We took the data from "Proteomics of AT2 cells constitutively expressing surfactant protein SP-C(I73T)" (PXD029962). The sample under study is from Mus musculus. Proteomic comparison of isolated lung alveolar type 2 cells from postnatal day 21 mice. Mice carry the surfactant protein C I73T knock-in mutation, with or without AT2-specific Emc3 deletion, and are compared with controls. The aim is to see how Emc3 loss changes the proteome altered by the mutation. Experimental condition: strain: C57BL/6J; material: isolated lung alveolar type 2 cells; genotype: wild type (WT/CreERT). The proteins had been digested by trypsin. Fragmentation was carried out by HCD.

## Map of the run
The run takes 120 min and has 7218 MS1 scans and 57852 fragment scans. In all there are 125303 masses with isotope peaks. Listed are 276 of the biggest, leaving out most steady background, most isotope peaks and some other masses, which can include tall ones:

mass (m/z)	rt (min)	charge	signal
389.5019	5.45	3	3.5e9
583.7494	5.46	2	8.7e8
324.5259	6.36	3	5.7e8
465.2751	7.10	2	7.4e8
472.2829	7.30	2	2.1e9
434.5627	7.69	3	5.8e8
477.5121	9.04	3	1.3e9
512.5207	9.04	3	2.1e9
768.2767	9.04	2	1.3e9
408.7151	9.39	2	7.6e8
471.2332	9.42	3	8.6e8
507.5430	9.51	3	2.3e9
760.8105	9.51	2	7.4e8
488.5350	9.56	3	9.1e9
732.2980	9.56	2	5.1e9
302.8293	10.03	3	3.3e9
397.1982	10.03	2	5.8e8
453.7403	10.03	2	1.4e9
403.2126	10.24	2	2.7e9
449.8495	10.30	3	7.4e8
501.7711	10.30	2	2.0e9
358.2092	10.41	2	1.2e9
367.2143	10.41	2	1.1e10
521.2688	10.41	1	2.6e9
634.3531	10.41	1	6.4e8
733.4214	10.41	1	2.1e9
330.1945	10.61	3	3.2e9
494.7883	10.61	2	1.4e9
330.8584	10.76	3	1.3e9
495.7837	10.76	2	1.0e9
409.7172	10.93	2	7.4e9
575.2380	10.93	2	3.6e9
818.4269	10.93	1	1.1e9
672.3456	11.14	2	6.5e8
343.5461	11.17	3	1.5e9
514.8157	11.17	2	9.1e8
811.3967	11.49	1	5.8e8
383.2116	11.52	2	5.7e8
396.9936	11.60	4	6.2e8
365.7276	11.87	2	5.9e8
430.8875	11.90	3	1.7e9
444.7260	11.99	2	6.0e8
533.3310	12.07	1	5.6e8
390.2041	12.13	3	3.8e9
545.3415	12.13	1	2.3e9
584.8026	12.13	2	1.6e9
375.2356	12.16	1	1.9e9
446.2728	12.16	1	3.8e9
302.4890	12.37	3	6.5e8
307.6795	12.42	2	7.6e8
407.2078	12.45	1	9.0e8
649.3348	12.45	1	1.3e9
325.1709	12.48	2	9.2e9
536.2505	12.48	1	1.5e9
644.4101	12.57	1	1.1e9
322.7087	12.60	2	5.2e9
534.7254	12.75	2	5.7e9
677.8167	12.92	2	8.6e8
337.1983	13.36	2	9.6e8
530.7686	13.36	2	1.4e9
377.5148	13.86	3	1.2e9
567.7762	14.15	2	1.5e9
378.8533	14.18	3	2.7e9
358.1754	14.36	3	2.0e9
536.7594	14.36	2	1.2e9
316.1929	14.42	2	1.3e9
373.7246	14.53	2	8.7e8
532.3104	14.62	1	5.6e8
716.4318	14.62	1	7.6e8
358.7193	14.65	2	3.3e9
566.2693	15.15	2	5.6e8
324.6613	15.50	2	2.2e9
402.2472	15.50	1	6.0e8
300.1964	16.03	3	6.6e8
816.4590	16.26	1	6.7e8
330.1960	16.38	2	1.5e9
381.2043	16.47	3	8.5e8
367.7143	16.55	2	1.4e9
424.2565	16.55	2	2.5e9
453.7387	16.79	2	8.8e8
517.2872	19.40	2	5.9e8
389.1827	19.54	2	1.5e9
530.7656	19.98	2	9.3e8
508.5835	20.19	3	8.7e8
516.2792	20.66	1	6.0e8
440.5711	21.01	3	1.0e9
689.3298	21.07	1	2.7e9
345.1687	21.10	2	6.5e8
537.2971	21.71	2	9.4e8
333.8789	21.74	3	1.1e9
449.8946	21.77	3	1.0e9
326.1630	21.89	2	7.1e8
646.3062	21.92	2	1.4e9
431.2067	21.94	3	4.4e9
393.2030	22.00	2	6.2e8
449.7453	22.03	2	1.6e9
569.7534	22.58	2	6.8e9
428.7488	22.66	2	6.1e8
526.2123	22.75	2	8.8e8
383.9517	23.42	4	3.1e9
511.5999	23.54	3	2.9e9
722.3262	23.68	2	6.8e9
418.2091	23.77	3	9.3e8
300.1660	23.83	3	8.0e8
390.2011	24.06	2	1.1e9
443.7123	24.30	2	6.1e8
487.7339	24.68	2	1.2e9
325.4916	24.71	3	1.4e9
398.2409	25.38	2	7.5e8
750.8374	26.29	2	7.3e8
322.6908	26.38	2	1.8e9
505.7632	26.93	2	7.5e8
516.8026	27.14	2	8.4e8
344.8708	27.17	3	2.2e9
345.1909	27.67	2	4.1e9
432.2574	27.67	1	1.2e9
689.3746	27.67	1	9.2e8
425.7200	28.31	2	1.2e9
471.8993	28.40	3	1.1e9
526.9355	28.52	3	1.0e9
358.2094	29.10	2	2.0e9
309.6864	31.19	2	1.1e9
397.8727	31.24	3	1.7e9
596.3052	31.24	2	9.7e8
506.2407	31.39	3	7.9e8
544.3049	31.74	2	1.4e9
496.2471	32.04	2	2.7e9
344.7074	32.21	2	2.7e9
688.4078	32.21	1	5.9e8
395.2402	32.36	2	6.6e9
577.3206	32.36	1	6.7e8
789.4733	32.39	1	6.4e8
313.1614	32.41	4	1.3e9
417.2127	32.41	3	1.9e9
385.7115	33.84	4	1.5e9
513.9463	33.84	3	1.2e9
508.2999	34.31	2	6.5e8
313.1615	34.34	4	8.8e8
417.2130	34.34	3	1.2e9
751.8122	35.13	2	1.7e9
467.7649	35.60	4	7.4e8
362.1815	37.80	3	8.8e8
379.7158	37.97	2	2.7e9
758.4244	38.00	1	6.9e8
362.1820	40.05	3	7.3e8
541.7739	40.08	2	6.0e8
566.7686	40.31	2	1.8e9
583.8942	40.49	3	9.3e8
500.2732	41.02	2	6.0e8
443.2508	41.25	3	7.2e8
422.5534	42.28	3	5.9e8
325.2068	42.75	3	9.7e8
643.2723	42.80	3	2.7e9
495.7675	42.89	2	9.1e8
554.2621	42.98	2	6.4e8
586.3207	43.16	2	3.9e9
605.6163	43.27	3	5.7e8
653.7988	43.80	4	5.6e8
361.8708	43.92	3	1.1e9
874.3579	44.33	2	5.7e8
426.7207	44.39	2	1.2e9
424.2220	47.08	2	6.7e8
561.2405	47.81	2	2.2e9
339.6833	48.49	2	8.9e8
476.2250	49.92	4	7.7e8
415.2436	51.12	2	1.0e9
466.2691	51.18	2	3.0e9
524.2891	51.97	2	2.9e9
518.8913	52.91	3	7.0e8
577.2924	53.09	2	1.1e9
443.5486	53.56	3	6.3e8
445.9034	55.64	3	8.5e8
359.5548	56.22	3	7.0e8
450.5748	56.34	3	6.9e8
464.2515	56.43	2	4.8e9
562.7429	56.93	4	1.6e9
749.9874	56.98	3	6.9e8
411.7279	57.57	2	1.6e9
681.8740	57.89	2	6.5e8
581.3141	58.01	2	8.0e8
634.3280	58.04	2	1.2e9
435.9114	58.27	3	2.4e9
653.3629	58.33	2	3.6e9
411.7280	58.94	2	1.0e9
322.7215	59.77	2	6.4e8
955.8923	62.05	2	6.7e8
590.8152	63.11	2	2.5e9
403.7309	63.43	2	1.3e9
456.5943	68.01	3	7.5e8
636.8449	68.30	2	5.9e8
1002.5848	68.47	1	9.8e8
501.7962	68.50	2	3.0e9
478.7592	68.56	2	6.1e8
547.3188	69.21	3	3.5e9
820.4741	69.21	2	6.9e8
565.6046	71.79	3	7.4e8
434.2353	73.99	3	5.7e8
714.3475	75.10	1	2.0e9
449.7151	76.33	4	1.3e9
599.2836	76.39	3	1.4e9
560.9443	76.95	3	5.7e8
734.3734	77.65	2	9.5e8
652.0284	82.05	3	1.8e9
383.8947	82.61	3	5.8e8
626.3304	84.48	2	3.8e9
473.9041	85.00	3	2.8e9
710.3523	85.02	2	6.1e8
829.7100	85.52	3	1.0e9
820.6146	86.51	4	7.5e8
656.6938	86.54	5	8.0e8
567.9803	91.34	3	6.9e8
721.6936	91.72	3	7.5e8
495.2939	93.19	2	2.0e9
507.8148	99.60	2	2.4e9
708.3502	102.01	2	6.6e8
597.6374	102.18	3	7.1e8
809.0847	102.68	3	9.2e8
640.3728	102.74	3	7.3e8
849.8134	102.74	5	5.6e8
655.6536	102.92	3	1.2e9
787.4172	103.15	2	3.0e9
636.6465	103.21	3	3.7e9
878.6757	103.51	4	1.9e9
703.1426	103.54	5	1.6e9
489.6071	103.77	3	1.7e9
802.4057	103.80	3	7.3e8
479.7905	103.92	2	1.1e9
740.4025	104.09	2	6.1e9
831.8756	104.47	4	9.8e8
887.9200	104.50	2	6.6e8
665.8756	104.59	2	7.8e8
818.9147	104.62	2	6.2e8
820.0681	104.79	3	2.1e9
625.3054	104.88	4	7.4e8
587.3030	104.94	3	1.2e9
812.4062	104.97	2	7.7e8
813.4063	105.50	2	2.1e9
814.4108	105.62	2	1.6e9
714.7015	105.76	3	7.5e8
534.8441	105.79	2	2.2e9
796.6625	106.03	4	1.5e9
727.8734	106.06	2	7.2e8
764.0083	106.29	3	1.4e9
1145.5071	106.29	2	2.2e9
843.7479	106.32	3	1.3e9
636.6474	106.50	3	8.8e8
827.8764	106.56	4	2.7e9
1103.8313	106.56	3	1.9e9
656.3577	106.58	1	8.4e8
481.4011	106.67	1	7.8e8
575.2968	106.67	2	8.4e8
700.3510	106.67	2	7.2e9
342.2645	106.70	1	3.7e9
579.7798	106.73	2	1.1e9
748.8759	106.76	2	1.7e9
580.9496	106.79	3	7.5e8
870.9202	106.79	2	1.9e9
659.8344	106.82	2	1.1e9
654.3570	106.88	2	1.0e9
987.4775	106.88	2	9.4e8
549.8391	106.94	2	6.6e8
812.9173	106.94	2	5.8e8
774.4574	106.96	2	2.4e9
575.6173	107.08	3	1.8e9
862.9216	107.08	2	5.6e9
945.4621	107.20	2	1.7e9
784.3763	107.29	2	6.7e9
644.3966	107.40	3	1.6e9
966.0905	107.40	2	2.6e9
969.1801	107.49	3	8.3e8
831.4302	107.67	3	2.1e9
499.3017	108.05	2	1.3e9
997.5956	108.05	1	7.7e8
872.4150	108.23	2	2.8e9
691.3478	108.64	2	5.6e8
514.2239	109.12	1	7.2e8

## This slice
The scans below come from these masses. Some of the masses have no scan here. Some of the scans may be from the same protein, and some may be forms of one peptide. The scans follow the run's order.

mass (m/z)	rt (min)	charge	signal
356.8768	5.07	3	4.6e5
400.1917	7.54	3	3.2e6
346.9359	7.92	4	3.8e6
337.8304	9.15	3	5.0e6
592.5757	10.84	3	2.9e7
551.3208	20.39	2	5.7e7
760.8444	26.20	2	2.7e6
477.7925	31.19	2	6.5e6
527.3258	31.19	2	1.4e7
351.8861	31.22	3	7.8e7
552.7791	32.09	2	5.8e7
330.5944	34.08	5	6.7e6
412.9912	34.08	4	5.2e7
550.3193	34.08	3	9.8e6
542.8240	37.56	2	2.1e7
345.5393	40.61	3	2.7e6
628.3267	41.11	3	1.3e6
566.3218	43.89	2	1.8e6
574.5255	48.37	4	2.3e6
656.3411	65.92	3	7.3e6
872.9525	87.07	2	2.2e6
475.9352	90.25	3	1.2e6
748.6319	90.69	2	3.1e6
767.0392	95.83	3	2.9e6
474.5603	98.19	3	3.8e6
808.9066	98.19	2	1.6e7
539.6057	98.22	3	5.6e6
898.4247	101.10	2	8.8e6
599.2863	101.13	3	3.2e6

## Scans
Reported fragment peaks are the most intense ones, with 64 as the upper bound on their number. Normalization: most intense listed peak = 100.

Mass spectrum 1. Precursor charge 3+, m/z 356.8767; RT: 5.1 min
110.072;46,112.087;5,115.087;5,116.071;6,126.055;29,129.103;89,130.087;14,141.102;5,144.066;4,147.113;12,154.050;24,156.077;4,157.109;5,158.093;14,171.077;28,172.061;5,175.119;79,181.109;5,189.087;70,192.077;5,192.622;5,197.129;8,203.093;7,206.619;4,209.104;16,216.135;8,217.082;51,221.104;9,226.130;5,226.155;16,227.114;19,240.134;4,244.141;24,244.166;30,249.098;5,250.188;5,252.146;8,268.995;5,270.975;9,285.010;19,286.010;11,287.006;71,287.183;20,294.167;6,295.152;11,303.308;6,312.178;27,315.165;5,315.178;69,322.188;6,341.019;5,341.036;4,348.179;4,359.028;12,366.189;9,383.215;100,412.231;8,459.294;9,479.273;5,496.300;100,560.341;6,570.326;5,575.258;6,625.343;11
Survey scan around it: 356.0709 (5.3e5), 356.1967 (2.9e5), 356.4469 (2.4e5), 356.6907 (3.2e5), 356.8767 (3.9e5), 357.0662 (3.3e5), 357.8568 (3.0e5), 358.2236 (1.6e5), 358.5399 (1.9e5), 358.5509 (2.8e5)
First choice: SRAPPTSKPK [99%]
Source protein: Ankyrin repeat and SAM domain-containing protein 1A (Anks1a, P59672)
Fragment annotation:
y1 147.113
y2 244.166
y4 459.294
y5 560.341
b2 244.141
b3 315.178
b3(2+) 158.093
b4 412.231
b4(2+) 206.619
y1-18 129.103
y1-17 130.087
y2-18 226.155
b2-18 226.130
b2-17 227.114
a3 287.183
imm. R-17 112.087

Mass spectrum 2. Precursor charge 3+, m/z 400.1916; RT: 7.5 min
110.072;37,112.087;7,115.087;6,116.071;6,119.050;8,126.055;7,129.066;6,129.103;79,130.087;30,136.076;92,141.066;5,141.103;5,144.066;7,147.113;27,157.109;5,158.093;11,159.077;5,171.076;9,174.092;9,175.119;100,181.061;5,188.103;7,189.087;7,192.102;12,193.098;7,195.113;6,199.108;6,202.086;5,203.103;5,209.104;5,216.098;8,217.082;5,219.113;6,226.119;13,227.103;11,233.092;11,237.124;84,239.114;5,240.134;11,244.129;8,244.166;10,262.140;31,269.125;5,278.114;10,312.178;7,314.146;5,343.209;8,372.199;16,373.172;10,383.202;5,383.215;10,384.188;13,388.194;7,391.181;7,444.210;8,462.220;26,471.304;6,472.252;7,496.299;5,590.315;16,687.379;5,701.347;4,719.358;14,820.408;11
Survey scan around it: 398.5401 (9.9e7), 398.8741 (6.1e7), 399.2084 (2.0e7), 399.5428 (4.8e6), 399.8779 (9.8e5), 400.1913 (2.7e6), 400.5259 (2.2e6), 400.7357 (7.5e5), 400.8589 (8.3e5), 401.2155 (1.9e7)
First choice: TYNTEKAEDK [99%]
Source protein: Transmembrane 9 superfamily member 2 (Tm9sf2, P58021)
Fragment annotation:
y1 147.113
y2 262.140
y3 391.181
y4 462.220
y5 590.315
y6 719.358
y7 820.408
y1-18 129.103
y1-17 130.087
y2-18 244.129
y3-18 373.172
y4-18 444.210
y6-18 701.347
a2 237.124
imm. Y 136.076

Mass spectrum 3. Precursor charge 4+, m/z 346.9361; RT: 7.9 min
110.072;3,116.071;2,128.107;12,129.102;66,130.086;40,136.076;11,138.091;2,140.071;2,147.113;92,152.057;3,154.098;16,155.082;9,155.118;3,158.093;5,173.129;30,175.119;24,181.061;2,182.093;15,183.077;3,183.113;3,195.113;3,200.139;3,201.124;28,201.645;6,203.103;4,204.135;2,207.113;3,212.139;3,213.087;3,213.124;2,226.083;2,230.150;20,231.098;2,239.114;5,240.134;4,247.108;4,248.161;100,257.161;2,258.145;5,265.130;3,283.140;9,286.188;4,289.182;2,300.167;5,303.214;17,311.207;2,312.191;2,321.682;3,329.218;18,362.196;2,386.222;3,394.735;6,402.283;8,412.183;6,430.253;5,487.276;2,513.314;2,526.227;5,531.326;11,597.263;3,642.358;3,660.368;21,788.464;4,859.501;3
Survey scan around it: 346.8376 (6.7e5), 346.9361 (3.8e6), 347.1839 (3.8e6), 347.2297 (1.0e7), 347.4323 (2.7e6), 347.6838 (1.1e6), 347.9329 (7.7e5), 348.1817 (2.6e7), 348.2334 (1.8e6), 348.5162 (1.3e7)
First choice: QAT[-18.0106]ENAKEEVKR [85%]; else QATE[-18.0106]NAKEEVKR [5%]
Source protein: Elongation factor 1-gamma (Eef1g, Q9D8N0)
Fragment annotation (best match):
y1 175.119
y2 303.214
y3 402.283
y3(2+) 201.645
y4 531.326
y5 660.368
y6 788.464
y6(2+) 394.735
y7 859.501
y7(2+) 430.253
y8(2+) 487.276
b3 283.140
b4 412.183
b5 526.227
b6 597.263
y1-17 158.093
y2-17 286.188
y4-18 513.314
y4-18(2+) 257.161
y5-18 642.358
y5-18(2+) 321.682
y6-17(2+) 386.222
b2-18 182.093
b2-17 183.077
b3-18 265.130

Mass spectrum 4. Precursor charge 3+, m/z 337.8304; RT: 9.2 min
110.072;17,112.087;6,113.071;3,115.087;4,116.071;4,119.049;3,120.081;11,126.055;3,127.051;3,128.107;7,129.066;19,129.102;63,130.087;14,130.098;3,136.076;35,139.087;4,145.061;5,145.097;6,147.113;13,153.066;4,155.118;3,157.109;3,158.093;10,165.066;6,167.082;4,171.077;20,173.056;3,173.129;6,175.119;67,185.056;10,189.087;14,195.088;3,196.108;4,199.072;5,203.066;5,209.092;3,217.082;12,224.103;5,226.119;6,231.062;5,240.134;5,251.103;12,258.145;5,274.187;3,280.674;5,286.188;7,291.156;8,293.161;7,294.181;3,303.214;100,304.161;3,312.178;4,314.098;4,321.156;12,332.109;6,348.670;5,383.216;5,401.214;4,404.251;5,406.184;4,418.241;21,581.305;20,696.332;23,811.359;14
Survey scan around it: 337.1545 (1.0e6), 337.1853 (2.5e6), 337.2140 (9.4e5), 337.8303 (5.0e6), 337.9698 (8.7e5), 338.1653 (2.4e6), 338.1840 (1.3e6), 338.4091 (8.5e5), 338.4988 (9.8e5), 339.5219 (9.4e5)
First choice: VTDDYDKR [99%]
Source protein: Dynein axonemal heavy chain 5 (Dnah5, Q8VHE6)
Fragment annotation:
y1 175.119
y2 303.214
y3 418.241
y4 581.305
y4(2+) 291.156
y5 696.332
y5(2+) 348.670
y6 811.359
y6(2+) 406.184
y1-18 157.109
y1-17 158.093
y2-17 286.188
y3-17 401.214
a2 173.129
TD-28 internal 189.087
TD-18 internal 199.072
DD-28 internal 203.066
TD internal 217.082
DD internal 231.062
TDD-18 internal 314.098
TDD internal 332.109
imm. R-17 112.087
imm. Y 136.076

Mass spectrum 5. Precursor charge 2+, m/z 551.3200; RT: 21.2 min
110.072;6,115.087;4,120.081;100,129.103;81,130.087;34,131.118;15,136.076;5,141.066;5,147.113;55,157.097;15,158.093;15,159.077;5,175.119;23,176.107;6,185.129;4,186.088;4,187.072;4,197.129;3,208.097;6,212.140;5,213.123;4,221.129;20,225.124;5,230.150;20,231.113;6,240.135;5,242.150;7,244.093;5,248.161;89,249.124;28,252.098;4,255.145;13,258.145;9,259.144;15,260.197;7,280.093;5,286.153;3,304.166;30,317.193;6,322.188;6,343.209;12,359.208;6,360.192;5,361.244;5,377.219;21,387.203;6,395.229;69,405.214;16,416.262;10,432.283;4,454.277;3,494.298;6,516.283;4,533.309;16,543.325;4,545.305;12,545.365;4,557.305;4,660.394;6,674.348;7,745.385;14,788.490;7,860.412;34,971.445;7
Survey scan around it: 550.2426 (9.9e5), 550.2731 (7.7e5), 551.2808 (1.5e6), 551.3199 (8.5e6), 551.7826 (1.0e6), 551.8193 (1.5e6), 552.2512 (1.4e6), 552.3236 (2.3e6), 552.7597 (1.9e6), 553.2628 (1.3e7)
First choice: NAQKDIATLK [99%]
Source protein: Nucleoprotein TPR (Tpr, F6ZDS4)
Fragment annotation:
y1 147.113
y2 260.197
y3 361.244
y4 432.283
y5 545.365
y6 660.394
y7 788.490
y9(2+) 494.298
b2 186.088
y1-18 129.103
y1-17 130.087
y6-17(2+) 322.188
a2 158.093
a3 286.153

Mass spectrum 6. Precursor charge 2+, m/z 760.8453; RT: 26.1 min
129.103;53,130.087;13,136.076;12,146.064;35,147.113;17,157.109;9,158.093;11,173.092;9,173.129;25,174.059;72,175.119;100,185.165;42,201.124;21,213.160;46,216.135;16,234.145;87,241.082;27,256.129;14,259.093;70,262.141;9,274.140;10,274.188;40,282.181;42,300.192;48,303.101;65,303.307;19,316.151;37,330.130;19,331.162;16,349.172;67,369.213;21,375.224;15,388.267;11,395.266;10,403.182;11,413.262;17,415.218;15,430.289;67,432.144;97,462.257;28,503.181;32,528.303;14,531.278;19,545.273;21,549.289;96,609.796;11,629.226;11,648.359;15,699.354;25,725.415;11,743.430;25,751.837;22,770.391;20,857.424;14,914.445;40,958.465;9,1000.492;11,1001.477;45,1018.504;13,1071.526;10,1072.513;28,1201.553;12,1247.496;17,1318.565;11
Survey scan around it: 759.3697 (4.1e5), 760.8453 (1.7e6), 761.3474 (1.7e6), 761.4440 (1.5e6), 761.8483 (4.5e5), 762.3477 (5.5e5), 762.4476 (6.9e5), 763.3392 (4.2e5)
First choice: [+42.0106]-MEEASGSAGNDRVR [99%]
Source protein: Vesicle-associated membrane protein 8 (Vamp8, O70404)
Fragment annotation:
y1 175.119
y2 274.188
y3 430.289
y10 1018.504
y11(2+) 545.273
y12(2+) 609.796
b1 174.059
b2 303.101
b3 432.144
b4 503.181
b12 1247.496
y1-18 157.109
y1-17 158.093
y3-17 413.262
y6-17 699.354
y7-17 770.391
y8-17 857.424
y9-17 914.445
y10-18 1000.492
y10-17 1001.477
y11-18 1071.526
y11-17 1072.513
y12-17 1201.553
b6-18 629.226
a1 146.064
p-18(2+) 751.837
EE-18 internal 241.082
EE internal 259.093
EEA internal 330.130

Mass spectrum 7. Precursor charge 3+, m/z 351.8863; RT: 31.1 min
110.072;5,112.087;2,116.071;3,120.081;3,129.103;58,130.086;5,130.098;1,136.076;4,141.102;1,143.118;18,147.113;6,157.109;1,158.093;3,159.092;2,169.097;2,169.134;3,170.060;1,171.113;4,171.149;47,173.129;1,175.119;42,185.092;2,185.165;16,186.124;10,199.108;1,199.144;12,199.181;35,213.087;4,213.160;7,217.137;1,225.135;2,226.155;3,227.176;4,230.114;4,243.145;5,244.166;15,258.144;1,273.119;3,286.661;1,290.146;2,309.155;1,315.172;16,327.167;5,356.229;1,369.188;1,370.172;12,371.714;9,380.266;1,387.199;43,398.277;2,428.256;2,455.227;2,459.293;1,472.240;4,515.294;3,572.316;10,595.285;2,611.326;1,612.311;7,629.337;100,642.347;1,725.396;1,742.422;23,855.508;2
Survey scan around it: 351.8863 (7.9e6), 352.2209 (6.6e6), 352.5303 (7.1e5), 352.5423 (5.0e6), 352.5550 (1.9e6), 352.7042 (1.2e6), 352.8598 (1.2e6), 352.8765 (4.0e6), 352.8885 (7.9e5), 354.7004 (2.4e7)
First choice: VVLIGGKPDR [99%]
Source protein: Heterogeneous nuclear ribonucleoprotein K (Hnrnpk, P61979)
Fragment annotation:
y1 175.119
y2 290.146
y3 387.199
y4 515.294
y5 572.316
y5(2+) 286.661
y6 629.337
y6(2+) 315.172
y7 742.422
y7(2+) 371.714
y8 855.508
y8(2+) 428.256
b2 199.144
y1-18 157.109
y1-17 158.093
y2-17 273.119
y3-18 369.188
y3-17 370.172
y6-18 611.326
y6-17 612.311
y7-17 725.396
a2 171.149
IG-28 internal 143.118
IG internal 171.113
PD-28 internal 185.092
VL-28 internal 185.165
GK internal 186.124
LI-28 internal 199.181
PD internal 213.087
VL internal 213.160
KP internal 226.155
LI internal 227.176
GGK internal 243.145
IGGK internal 356.229
imm. R-17 112.087

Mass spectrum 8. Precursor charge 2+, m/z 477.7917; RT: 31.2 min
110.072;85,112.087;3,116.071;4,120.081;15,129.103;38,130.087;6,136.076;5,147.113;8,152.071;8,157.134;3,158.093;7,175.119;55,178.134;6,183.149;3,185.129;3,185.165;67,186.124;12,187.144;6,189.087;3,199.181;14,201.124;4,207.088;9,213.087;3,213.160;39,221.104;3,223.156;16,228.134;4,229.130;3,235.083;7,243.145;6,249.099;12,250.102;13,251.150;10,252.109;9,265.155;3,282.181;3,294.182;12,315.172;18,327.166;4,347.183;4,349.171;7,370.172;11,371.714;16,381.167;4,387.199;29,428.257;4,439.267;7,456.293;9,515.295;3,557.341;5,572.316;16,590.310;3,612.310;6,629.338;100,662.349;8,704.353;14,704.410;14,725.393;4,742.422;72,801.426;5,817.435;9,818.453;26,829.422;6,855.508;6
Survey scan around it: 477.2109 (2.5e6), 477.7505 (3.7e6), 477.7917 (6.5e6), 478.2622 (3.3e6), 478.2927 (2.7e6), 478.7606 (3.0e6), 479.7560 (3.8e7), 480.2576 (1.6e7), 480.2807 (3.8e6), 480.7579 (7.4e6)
Against scan 7, the neutral mass is about 99.07 Da lighter. The two peak together, so the shorter may have broken off the longer in the ion source. The peaks in common include scan 7's y4, y5, y6, y6(2+), y7, y7(2+), y8 and y8(2+).
First choice: VLIGGKPDR [99%]
Source protein: Heterogeneous nuclear ribonucleoprotein K (Hnrnpk, P61979)
Fragment annotation:
y1 175.119
y3 387.199
y4 515.295
y5 572.316
y6 629.338
y6(2+) 315.172
y7 742.422
y7(2+) 371.714
y8 855.508
y8(2+) 428.257
b2 213.160
y1-17 158.093
y3-17 370.172
y6-17 612.310
y7-17 725.393
a2 185.165
GK internal 186.124
PD internal 213.087
IGG internal 228.134
GGK internal 243.145
imm. R-17 112.087

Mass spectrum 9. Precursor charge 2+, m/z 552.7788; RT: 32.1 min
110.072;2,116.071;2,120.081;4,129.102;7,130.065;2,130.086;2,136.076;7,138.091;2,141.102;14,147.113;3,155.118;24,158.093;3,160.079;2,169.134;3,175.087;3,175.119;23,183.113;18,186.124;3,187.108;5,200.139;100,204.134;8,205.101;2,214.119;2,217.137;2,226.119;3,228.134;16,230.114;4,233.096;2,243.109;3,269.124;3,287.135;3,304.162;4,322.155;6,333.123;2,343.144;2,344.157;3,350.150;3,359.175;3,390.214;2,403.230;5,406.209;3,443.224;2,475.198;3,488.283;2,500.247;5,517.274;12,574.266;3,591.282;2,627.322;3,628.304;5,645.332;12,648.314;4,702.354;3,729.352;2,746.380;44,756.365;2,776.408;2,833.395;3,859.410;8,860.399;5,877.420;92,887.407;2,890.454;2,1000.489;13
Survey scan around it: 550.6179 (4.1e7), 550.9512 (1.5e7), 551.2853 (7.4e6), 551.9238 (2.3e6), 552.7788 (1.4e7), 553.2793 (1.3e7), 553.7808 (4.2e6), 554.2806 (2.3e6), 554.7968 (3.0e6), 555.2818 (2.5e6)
First choice: NIMTQNVER [99%]
Source protein: Vesicle-associated membrane protein 8 (Vamp8, O70404)
Fragment annotation:
y1 175.119
y2 304.162
y3 403.230
y4 517.274
y5 645.332
y6 746.380
y7 877.420
b2 228.134
b3 359.175
y1-17 158.093
y2-17 287.135
y4-17 500.247
y5-18 627.322
y5-17 628.304
y6-17 729.352
y7-18 859.410
y7-17 860.399
a2 200.139
NV-28 internal 186.124
MT-28 internal 205.101
NV internal 214.119
TQ internal 230.114
MT internal 233.096
QN internal 243.109
TQN internal 344.157
TQNV internal 443.224
MTQN internal 475.198

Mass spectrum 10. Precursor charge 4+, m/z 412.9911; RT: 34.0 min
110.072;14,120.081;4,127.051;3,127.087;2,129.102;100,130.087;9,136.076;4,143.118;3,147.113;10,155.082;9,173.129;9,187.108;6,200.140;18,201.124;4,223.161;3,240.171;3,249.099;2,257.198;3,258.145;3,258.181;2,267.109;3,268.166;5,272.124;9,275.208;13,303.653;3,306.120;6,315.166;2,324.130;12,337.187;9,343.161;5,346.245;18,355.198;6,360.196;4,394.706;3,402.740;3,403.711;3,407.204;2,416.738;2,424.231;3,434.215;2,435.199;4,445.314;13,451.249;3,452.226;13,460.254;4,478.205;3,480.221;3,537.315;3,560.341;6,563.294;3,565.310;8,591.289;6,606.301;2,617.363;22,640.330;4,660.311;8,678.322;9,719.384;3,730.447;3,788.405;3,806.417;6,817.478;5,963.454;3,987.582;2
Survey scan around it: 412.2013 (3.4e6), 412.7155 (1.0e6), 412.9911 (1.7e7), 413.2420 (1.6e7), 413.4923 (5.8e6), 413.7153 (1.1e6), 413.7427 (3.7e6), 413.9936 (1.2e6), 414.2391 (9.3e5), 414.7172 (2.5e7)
First choice: IKGEHPGLSIGDVAKK [99%]
Source protein: High mobility group protein B1 (Hmgb1, P63158)
Fragment annotation:
y1 147.113
y2 275.208
y3 346.245
y4 445.314
y4(2+) 223.161
y5 560.341
y6 617.363
y7 730.447
y8 817.478
y10 987.582
b5 565.310
b7 719.384
b7(2+) 360.196
b8(2+) 416.738
b9(2+) 460.254
y1-18 129.102
y1-17 130.087
y2-18 257.198
y2-17 258.181
b9-18(2+) 451.249
a5 537.315
GLS internal 258.145
PGL internal 268.166
GDV internal 272.124
GEH-18 internal 306.120
KGE internal 315.166
GEH internal 324.130
GDVA internal 343.161
PGLS internal 355.198
KGEH internal 452.226
imm. H 110.072

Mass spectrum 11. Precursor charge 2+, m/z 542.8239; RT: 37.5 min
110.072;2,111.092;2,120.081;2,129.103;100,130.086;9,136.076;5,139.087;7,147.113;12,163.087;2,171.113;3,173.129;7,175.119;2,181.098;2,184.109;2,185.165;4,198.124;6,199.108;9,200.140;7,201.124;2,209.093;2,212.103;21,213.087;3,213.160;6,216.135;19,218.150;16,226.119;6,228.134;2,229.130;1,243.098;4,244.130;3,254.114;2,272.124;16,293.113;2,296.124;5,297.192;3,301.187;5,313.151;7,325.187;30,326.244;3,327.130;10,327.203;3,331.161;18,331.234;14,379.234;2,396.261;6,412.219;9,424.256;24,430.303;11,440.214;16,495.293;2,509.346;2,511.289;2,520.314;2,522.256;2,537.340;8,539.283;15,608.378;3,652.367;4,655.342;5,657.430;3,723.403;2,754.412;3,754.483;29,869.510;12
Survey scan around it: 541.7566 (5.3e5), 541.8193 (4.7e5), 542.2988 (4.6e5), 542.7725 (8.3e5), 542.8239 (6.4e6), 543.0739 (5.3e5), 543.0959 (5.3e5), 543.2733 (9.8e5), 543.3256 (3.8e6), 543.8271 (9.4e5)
First choice: SKDPNIVIAK [99%]
Source protein: Protein disulfide-isomerase A3 (Pdia3, P27773)
Fragment annotation:
y1 147.113
y2 218.150
y3 331.234
y4 430.303
y6 657.430
y7 754.483
y8 869.510
b2 216.135
b3 331.161
b6 655.342
b7 754.412
y1-18 129.103
y1-17 130.086
y2-18 200.140
y2-17 201.124
b2-18 198.124
b2-17 199.108
b3-18 313.151
PNI internal 325.187
IVI internal 326.244
DPN internal 327.130
NIV internal 327.203
PNIV internal 424.256
DPNI internal 440.214
PNIVI internal 537.340
PNIVIA internal 608.378

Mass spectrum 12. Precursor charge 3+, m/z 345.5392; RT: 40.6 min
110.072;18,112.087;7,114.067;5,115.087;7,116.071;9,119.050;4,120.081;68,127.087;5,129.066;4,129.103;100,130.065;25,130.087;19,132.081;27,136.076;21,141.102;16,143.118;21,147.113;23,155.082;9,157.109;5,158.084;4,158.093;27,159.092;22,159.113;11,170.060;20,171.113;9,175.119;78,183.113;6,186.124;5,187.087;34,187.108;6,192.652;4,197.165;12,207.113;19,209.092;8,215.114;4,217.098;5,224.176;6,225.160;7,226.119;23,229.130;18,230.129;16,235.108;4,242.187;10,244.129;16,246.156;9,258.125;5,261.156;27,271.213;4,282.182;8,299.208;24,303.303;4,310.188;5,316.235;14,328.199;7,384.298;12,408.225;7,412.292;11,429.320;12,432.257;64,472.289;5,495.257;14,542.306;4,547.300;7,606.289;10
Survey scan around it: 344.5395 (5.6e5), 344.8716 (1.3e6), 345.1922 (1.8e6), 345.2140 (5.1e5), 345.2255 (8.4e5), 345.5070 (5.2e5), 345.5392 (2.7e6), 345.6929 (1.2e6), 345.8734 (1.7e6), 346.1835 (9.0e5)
First choice: KLGIQSFNK [99%]
Source protein: Hematopoietic progenitor cell antigen CD34 (Cd34, Q64314)
Fragment annotation:
y1 147.113
y2 261.156
y3 408.225
y4 495.257
b2 242.187
b3 299.208
b4 412.292
y1-18 129.103
y1-17 130.087
y2-17 244.129
y5-17 606.289
b2-18 224.176
b2-17 225.160
b3-17 282.182
b3-18(2+) 141.102
a3 271.213
a4 384.298
imm. F 120.081

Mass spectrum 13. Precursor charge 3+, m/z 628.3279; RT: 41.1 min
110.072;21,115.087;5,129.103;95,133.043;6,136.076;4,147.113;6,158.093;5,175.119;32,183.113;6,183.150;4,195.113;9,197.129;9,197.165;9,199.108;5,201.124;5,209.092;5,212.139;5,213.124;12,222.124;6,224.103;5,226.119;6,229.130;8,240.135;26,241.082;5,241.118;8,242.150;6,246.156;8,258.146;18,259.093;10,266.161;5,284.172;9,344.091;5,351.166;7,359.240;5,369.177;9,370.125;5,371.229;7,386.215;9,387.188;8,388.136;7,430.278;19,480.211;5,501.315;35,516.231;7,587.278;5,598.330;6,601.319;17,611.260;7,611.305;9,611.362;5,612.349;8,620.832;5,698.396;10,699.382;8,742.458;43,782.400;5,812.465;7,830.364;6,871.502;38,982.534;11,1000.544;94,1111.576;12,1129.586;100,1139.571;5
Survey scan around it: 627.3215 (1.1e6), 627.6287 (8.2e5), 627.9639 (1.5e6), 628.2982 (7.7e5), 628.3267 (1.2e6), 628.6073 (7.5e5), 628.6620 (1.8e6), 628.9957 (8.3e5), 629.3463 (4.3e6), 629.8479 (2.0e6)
First choice: NKESQNELQITSLNHK [90%]
Source protein: Dynein axonemal heavy chain 5 (Dnah5, Q8VHE6)
Fragment annotation:
y1 147.113
y2 284.172
y5 598.330
y6 699.382
y7 812.465
b5 587.278
b6(2+) 351.166
b7 830.364
y1-18 129.103
y2-18 266.161
b2-17 226.119
imm. H 110.072

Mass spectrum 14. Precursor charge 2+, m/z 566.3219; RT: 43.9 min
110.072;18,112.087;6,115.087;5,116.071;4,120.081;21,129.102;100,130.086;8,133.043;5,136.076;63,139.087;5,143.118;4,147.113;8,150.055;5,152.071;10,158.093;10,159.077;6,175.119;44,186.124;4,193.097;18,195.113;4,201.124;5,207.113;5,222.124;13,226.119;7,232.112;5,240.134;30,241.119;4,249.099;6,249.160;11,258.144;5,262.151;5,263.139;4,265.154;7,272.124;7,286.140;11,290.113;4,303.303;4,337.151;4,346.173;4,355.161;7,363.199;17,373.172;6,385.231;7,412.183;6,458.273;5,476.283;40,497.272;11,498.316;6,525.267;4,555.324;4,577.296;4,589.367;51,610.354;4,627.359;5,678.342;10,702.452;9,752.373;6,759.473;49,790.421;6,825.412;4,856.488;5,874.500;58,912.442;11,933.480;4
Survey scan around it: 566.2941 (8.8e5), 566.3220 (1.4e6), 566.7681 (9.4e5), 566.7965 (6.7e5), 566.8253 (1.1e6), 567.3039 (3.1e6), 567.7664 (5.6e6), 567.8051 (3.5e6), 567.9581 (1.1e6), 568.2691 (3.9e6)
First choice: EKDGLILTSR [99%]
Source protein: Parkinson disease protein 7 homolog (Park7, Q99LX0)
Fragment annotation:
y1 175.119
y2 262.151
y3 363.199
y4 476.283
y5 589.367
y6 702.452
y7 759.473
y8 874.500
b2 258.144
b3 373.172
b7(2+) 385.231
y1-17 158.093
y3-17 346.173
y4-18 458.273
y8-18 856.488
b2-18 240.134
b2-17 241.119
b3-18 355.161
b4-18 412.183
b5-18 525.267
b5-18(2+) 263.139
DGL internal 286.140
imm. R-17 112.087

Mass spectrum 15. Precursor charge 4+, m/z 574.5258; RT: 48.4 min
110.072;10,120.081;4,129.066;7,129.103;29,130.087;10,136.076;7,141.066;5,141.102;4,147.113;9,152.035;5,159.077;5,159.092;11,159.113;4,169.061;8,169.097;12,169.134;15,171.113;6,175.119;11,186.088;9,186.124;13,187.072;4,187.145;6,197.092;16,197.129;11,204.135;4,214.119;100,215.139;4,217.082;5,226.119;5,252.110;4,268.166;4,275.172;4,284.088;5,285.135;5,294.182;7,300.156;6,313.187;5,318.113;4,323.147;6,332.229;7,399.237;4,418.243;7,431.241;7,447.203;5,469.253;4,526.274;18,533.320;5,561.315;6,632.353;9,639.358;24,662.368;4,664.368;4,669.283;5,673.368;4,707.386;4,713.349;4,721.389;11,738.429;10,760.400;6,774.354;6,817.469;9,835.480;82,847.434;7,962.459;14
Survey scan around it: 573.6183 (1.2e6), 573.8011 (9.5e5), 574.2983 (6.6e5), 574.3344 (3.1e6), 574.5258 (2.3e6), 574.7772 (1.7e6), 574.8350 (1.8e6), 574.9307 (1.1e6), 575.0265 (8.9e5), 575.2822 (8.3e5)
First choice: LGEMWNNTAADDKQPYEK[+57.0215]K [35%]
Source protein: High mobility group protein B1 (Hmgb1, P63158), if the peptide is right
Fragment annotation:
y1 147.113
y2 332.229
y5 721.389
b2 171.113
b3 300.156
y1-18 129.103
y1-17 130.087
imm. Y 136.076
imm. W 159.092

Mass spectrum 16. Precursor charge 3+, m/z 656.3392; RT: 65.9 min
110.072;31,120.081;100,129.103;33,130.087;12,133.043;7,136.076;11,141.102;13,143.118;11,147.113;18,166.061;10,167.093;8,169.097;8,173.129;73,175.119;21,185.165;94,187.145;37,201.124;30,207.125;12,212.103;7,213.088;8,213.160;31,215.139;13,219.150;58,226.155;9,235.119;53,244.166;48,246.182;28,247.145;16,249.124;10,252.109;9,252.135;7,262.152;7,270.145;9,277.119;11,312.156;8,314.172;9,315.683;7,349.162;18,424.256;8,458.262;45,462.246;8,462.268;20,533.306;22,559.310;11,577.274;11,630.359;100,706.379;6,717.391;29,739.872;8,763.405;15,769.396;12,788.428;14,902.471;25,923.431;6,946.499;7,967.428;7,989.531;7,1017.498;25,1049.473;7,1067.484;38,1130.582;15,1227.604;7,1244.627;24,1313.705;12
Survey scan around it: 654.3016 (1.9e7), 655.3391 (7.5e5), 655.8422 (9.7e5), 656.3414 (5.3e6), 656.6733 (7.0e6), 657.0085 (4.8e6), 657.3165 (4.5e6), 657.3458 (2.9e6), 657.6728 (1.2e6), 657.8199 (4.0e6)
First choice: IVFEPHNIDNASPATVSR [99%]
Source protein: Dynein axonemal heavy chain 5 (Dnah5, Q8VHE6)
Fragment annotation:
y1 175.119
y2 262.152
y4 462.268
y5 533.306
y6 630.359
y6(2+) 315.683
y7 717.391
y8 788.428
y9 902.471
y10 1017.498
y11 1130.582
y12 1244.627
y14(2+) 739.872
b2 213.160
y12-17 1227.604
a2 185.165
PA-28 internal 141.102
PA internal 169.097
TV-28 internal 173.129
TV internal 201.124
PH-28 internal 207.125
VF-28 internal 219.150
PH internal 235.119
VF internal 247.145
FE-28 internal 249.124
HN internal 252.109
PAT-18 internal 252.135
PAT internal 270.145
FE internal 277.119
PHN internal 349.162
PHNI internal 462.246
PHNID internal 577.274
imm. H 110.072
imm. F 120.081

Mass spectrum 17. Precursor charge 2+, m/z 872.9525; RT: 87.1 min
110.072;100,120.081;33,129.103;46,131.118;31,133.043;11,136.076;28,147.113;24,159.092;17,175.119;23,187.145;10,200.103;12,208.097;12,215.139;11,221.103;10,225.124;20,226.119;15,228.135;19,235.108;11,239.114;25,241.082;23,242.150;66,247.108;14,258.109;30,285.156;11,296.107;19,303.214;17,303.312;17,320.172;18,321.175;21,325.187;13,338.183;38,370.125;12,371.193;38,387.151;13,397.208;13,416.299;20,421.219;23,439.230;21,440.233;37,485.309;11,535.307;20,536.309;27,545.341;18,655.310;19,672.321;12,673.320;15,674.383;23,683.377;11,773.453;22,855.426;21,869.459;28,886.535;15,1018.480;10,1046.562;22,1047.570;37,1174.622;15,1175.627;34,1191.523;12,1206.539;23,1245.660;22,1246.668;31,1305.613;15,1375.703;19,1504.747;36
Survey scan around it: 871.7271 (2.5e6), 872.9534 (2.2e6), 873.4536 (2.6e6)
First choice: IQEEAQC[+57.0215]LVEELRK [99%]
Source protein: Cytochrome P450 2B10 (Cyp2b10, P12791)
Fragment annotation:
y1 147.113
y2 303.214
y3 416.299
y4 545.341
y5 674.383
y6 773.453
y7 886.535
y8 1046.562
y9 1174.622
y10 1245.660
b2 242.150
b3 371.193
y1-18 129.103
b2-17 225.124
QEE internal 387.151
imm. C(cam) 133.043
y10 isotope 1246.668

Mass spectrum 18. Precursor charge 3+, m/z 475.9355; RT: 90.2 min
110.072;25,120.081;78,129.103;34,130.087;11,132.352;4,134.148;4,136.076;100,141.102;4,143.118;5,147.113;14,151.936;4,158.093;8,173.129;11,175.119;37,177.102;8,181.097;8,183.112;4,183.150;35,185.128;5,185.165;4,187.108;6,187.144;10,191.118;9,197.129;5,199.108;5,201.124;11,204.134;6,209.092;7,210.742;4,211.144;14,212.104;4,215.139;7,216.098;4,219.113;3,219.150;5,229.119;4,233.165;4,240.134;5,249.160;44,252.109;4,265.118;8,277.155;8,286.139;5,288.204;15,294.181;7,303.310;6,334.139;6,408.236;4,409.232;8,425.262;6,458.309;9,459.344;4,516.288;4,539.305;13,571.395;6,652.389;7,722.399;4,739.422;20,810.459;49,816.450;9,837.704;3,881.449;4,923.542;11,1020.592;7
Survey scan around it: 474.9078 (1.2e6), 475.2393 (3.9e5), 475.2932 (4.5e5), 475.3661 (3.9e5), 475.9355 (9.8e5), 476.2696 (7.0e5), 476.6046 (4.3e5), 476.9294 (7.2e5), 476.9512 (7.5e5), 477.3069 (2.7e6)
First choice: LYEPIASLNHLR [99%]
Source protein: Dynein axonemal heavy chain 5 (Dnah5, Q8VHE6)
Fragment annotation:
y1 175.119
y2 288.204
y3 425.262
y4 539.305
y5 652.389
y6 739.422
y7 810.459
y8 923.542
y9 1020.592
b2 277.155
y1-17 158.093
y3-17 408.236
y6-17 722.399
a2 249.160
SL-28 internal 173.129
SL-18 internal 183.112
PI-28 internal 183.150
IA internal 185.128
SL internal 201.124
PI internal 211.144
NH internal 252.109
imm. H 110.072
imm. Y 136.076

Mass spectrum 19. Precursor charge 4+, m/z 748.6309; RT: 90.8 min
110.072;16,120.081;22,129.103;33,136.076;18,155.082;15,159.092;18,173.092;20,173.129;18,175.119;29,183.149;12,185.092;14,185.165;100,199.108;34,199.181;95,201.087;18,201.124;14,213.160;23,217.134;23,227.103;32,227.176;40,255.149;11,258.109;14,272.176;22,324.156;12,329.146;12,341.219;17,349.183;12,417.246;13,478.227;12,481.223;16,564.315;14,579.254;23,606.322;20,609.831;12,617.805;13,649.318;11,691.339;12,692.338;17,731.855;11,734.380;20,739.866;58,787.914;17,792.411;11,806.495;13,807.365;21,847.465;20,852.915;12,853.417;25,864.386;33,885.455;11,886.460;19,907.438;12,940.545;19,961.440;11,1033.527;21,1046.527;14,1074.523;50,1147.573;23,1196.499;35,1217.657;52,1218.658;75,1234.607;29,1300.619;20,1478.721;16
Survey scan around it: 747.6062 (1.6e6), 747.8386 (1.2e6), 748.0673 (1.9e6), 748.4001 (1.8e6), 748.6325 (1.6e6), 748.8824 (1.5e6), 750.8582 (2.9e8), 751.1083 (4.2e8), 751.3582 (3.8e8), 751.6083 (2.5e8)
First choice: VIPSQEHLDGPLPEPFSNGEIQKESSR via the M+1 peak [99%]
Source protein: Na(+)/H(+) exchange regulatory cofactor NHE-RF1 (Nherf1, P70441)
Fragment annotation:
y1 175.119
y3 349.183
y4 478.227
y5 606.322
y6 734.380
y7 847.465
y9 1033.527
y10 1147.573
y11 1234.607
y11(2+) 617.805
y12(2+) 691.339
y13 1478.721
y13(2+) 739.866
y15(2+) 852.915
b2 213.160
a2 185.165
PEP internal 324.156
PSQEH internal 579.254
PSQEHL internal 692.338
imm. H 110.072
imm. F 120.081
y15(2+) isotope 853.417

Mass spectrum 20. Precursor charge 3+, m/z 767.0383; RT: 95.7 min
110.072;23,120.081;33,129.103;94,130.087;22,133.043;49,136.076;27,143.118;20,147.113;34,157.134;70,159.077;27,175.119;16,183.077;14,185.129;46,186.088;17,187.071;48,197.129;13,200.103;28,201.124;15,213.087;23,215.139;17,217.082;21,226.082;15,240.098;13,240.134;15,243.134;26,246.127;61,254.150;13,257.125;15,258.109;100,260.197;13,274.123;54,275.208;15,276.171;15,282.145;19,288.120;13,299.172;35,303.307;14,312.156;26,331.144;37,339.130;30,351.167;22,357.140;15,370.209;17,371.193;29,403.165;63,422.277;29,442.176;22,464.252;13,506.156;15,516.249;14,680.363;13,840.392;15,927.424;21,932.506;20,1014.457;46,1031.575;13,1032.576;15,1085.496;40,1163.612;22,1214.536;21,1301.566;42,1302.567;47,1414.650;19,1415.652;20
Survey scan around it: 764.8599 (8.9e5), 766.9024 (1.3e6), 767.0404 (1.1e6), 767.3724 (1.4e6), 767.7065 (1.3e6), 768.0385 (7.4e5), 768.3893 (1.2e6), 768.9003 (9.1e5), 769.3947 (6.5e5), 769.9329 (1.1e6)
First choice: LAQGIC[+57.0215]LELSEASSC[+57.0215]EEFKK [99%]
Source protein: Hematopoietic progenitor cell antigen CD34 (Cd34, Q64314)
Fragment annotation:
y1 147.113
y2 275.208
y3 422.277
y5 680.363
y6 840.392
y7 927.424
y8 1014.457
y9 1085.496
y10 1214.536
y11 1301.566
y12 1414.650
b2 185.129
b4 370.209
y1-18 129.103
y1-17 130.087
a2 157.134
AQG internal 257.125
SEA internal 288.120
QGI internal 299.172
GIC[+57.0215] internal 331.144
C[+57.0215]LE internal 403.165
SC[+57.0215]EE internal 506.156
IC[+57.0215]LE internal 516.249
imm. F 120.081
imm. C(cam) 133.043
y11 isotope 1302.567
y12 isotope 1415.652
Probable co-eluting peptide: DAALMVTNDGATILK (2+, m/z 766.91): b2 187.071, b3 258.109, y2 260.197, b4 371.193, y9 932.506, y10 1031.575

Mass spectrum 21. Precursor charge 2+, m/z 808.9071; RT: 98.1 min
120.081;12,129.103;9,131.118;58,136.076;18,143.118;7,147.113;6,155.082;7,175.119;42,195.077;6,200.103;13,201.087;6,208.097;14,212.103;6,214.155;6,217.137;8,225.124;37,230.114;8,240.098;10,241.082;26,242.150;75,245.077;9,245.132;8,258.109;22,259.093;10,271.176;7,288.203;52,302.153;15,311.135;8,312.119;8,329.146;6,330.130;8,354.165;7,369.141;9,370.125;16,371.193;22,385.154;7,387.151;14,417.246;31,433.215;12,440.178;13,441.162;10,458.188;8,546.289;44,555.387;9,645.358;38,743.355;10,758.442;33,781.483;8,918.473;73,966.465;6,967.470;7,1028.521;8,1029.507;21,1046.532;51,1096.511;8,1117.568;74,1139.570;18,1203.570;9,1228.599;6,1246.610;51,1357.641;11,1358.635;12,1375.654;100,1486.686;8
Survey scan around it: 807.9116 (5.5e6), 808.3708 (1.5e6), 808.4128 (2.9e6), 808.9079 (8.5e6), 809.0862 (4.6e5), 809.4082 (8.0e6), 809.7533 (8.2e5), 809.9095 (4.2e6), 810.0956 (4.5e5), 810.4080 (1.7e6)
Relative to scan 17, the neutral mass is about 128.09 Da lighter. Shared peaks include scan 17's b2 and b3. Shifted by that mass: that scan's y2 to 175.119 (y1 here), y3 to 288.203 (y2 here), y4 to 417.246 (y3 here), y5 to 546.289 (y4 here), y6 to 645.358 (y5 here).
First choice: IQEEAQC[+57.0215]LVEELR [99%]
Source protein: Cytochrome P450 2B10 (Cyp2b10, P12791)
Fragment annotation:
y1 175.119
y2 288.203
y3 417.246
y4 546.289
y5 645.358
y6 758.442
y7 918.473
y8 1046.532
y9 1117.568
y10 1246.610
y11 1375.654
b2 242.150
b3 371.193
y2-17 271.176
y8-18 1028.521
y8-17 1029.507
y10-18 1228.599
y11-18 1357.641
y11-17 1358.635
y12-17 1486.686
y12-18(2+) 743.355
b2-17 225.124
b3-17 354.165
a2 214.155
AQ internal 200.103
EA internal 201.087
QE-28 internal 230.114
QE-18 internal 240.098
EE-18 internal 241.082
QE internal 258.109
EE internal 259.093
EAQ-18 internal 311.135
EEA-18 internal 312.119
EAQ internal 329.146
EEA internal 330.130
QEE-18 internal 369.141
QEE internal 387.151
QEEA internal 458.188

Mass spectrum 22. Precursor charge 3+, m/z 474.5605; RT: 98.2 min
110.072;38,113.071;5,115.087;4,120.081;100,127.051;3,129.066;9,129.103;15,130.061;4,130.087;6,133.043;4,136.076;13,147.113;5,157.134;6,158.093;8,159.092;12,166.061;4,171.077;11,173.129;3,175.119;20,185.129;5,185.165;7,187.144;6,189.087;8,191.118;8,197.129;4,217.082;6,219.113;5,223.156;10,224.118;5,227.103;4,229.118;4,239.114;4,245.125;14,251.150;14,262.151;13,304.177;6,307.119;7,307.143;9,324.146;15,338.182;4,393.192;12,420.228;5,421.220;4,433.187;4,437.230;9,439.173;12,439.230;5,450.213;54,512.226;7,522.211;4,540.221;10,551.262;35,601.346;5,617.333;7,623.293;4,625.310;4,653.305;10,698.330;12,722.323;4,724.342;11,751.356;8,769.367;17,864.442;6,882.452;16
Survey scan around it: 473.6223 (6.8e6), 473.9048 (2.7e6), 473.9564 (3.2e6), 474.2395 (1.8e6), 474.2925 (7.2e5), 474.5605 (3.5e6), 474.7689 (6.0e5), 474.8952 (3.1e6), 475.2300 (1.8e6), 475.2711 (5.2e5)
First choice: TDWHLAFTGMSR [99%]
Source protein: Protein PRRC1 (Prrc1, Q3UPH1)
Fragment annotation:
y1 175.119
y2 262.151
y3 393.192
y4 450.213
y5 551.262
y6 698.330
y7 769.367
y8 882.452
b2 217.082
b4 540.221
b5 653.305
b6 724.342
y1-17 158.093
y2-17 245.125
y4-17 433.187
y7-18 751.356
y8-18 864.442
b4-18 522.211
a2 189.087
a4 512.226
a5 625.310
LA-28 internal 157.134
LA internal 185.129
AF-28 internal 191.118
AF internal 219.113
HL-28 internal 223.156
HL internal 251.150
WH internal 324.146
WHL internal 437.230
DWH internal 439.173
imm. H 110.072
imm. F 120.081
imm. W 159.092

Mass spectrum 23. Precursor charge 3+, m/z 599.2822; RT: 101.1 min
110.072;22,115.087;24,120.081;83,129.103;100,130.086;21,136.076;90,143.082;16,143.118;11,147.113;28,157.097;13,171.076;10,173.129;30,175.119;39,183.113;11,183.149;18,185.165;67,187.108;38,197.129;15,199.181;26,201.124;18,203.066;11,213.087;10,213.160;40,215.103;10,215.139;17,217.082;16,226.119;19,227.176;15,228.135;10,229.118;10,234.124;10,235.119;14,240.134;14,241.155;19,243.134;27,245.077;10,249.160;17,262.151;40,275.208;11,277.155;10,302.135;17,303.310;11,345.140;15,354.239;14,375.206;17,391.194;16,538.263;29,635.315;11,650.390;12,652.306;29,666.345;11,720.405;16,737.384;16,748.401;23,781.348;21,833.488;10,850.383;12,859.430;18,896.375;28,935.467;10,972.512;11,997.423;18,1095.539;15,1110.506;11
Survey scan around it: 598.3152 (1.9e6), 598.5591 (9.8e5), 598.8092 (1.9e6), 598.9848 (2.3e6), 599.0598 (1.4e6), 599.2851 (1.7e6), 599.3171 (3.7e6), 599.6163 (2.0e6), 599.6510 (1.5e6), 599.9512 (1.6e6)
First choice: AASDVLELTDENFESR [99%]
Source protein: Protein disulfide-isomerase A3 (Pdia3, P27773)
Fragment annotation:
y1 175.119
y2 262.151
y3 391.194
y4 538.263
y5 652.306
y6 781.348
y7 896.375
y8 997.423
y9 1110.506
b2 143.082
b4 345.140
a2 115.087
SDV internal 302.135
imm. F 120.081

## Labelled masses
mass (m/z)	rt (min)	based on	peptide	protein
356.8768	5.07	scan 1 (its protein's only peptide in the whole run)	SRAPPTSKPK	Anks1a (rests on one peptide)
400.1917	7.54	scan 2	TYNTEKAEDK	Tm9sf2
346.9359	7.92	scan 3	QAT[-18.0106]ENAKEEVKR (site uncertain)	Eef1g
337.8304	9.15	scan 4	VTDDYDKR	Dnah5
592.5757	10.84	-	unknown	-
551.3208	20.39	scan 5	NAQKDIATLK	Tpr
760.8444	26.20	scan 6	[+42.0106]-MEEASGSAGNDRVR	Vamp8
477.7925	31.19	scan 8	VLIGGKPDR	Hnrnpk
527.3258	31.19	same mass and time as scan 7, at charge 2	VVLIGGKPDR	Hnrnpk
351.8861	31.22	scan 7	VVLIGGKPDR	Hnrnpk
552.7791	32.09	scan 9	NIMTQNVER	Vamp8
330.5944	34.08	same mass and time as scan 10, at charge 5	IKGEHPGLSIGDVAKK	Hmgb1
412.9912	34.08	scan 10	IKGEHPGLSIGDVAKK	Hmgb1
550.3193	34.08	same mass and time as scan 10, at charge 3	IKGEHPGLSIGDVAKK	Hmgb1
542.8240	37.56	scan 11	SKDPNIVIAK	Pdia3
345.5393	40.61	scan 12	KLGIQSFNK	Cd34
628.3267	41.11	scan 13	NKESQNELQITSLNHK	Dnah5
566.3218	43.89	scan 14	EKDGLILTSR	Park7
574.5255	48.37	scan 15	LGEMWNNTAADDKQPYEK[+57.0215]K (only a guess)	Hmgb1, if the peptide is right
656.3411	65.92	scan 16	IVFEPHNIDNASPATVSR	Dnah5
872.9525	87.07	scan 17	IQEEAQC[+57.0215]LVEELRK	Cyp2b10
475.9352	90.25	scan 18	LYEPIASLNHLR	Dnah5
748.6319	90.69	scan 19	VIPSQEHLDGPLPEPFSNGEIQKESSR via the M+1 peak	Nherf1
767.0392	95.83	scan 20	LAQGIC[+57.0215]LELSEASSC[+57.0215]EEFKK	Cd34
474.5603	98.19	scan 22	TDWHLAFTGMSR	Prrc1
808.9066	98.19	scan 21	IQEEAQC[+57.0215]LVEELR	Cyp2b10
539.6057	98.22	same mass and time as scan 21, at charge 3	IQEEAQC[+57.0215]LVEELR	Cyp2b10
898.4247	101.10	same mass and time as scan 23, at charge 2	AASDVLELTDENFESR	Pdia3
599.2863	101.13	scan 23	AASDVLELTDENFESR	Pdia3

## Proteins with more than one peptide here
- Scans 4, 13, 16 and 18: 4 peptides of Dynein axonemal heavy chain 5 (Dnah5, Q8VHE6). These scans cover residues 2372-2389, 2893-2904, 3613-3628 and 4252-4259 of its 4621 residues.
- Scans 6 and 9: 2 peptides of Vesicle-associated membrane protein 8 (Vamp8, O70404). These scans cover residues 1-14 and 25-33 of its 101 residues.
- Scans 7 and 8: 2 peptides of Heterogeneous nuclear ribonucleoprotein K (Hnrnpk, P61979). These scans cover residues 192-201 of its 463 residues.
- Scans 11 and 23: 2 peptides of Protein disulfide-isomerase A3 (Pdia3, P27773). These scans cover residues 23-38 and 424-433 of its 505 residues.
- Scans 12 and 20: 2 peptides of Hematopoietic progenitor cell antigen CD34 (Cd34, Q64314). These scans cover residues 182-201 and 266-274 of its 382 residues.
- Scans 17 and 21: 2 peptides of Cytochrome P450 2B10 (Cyp2b10, P12791). These scans cover residues 146-159 of its 500 residues.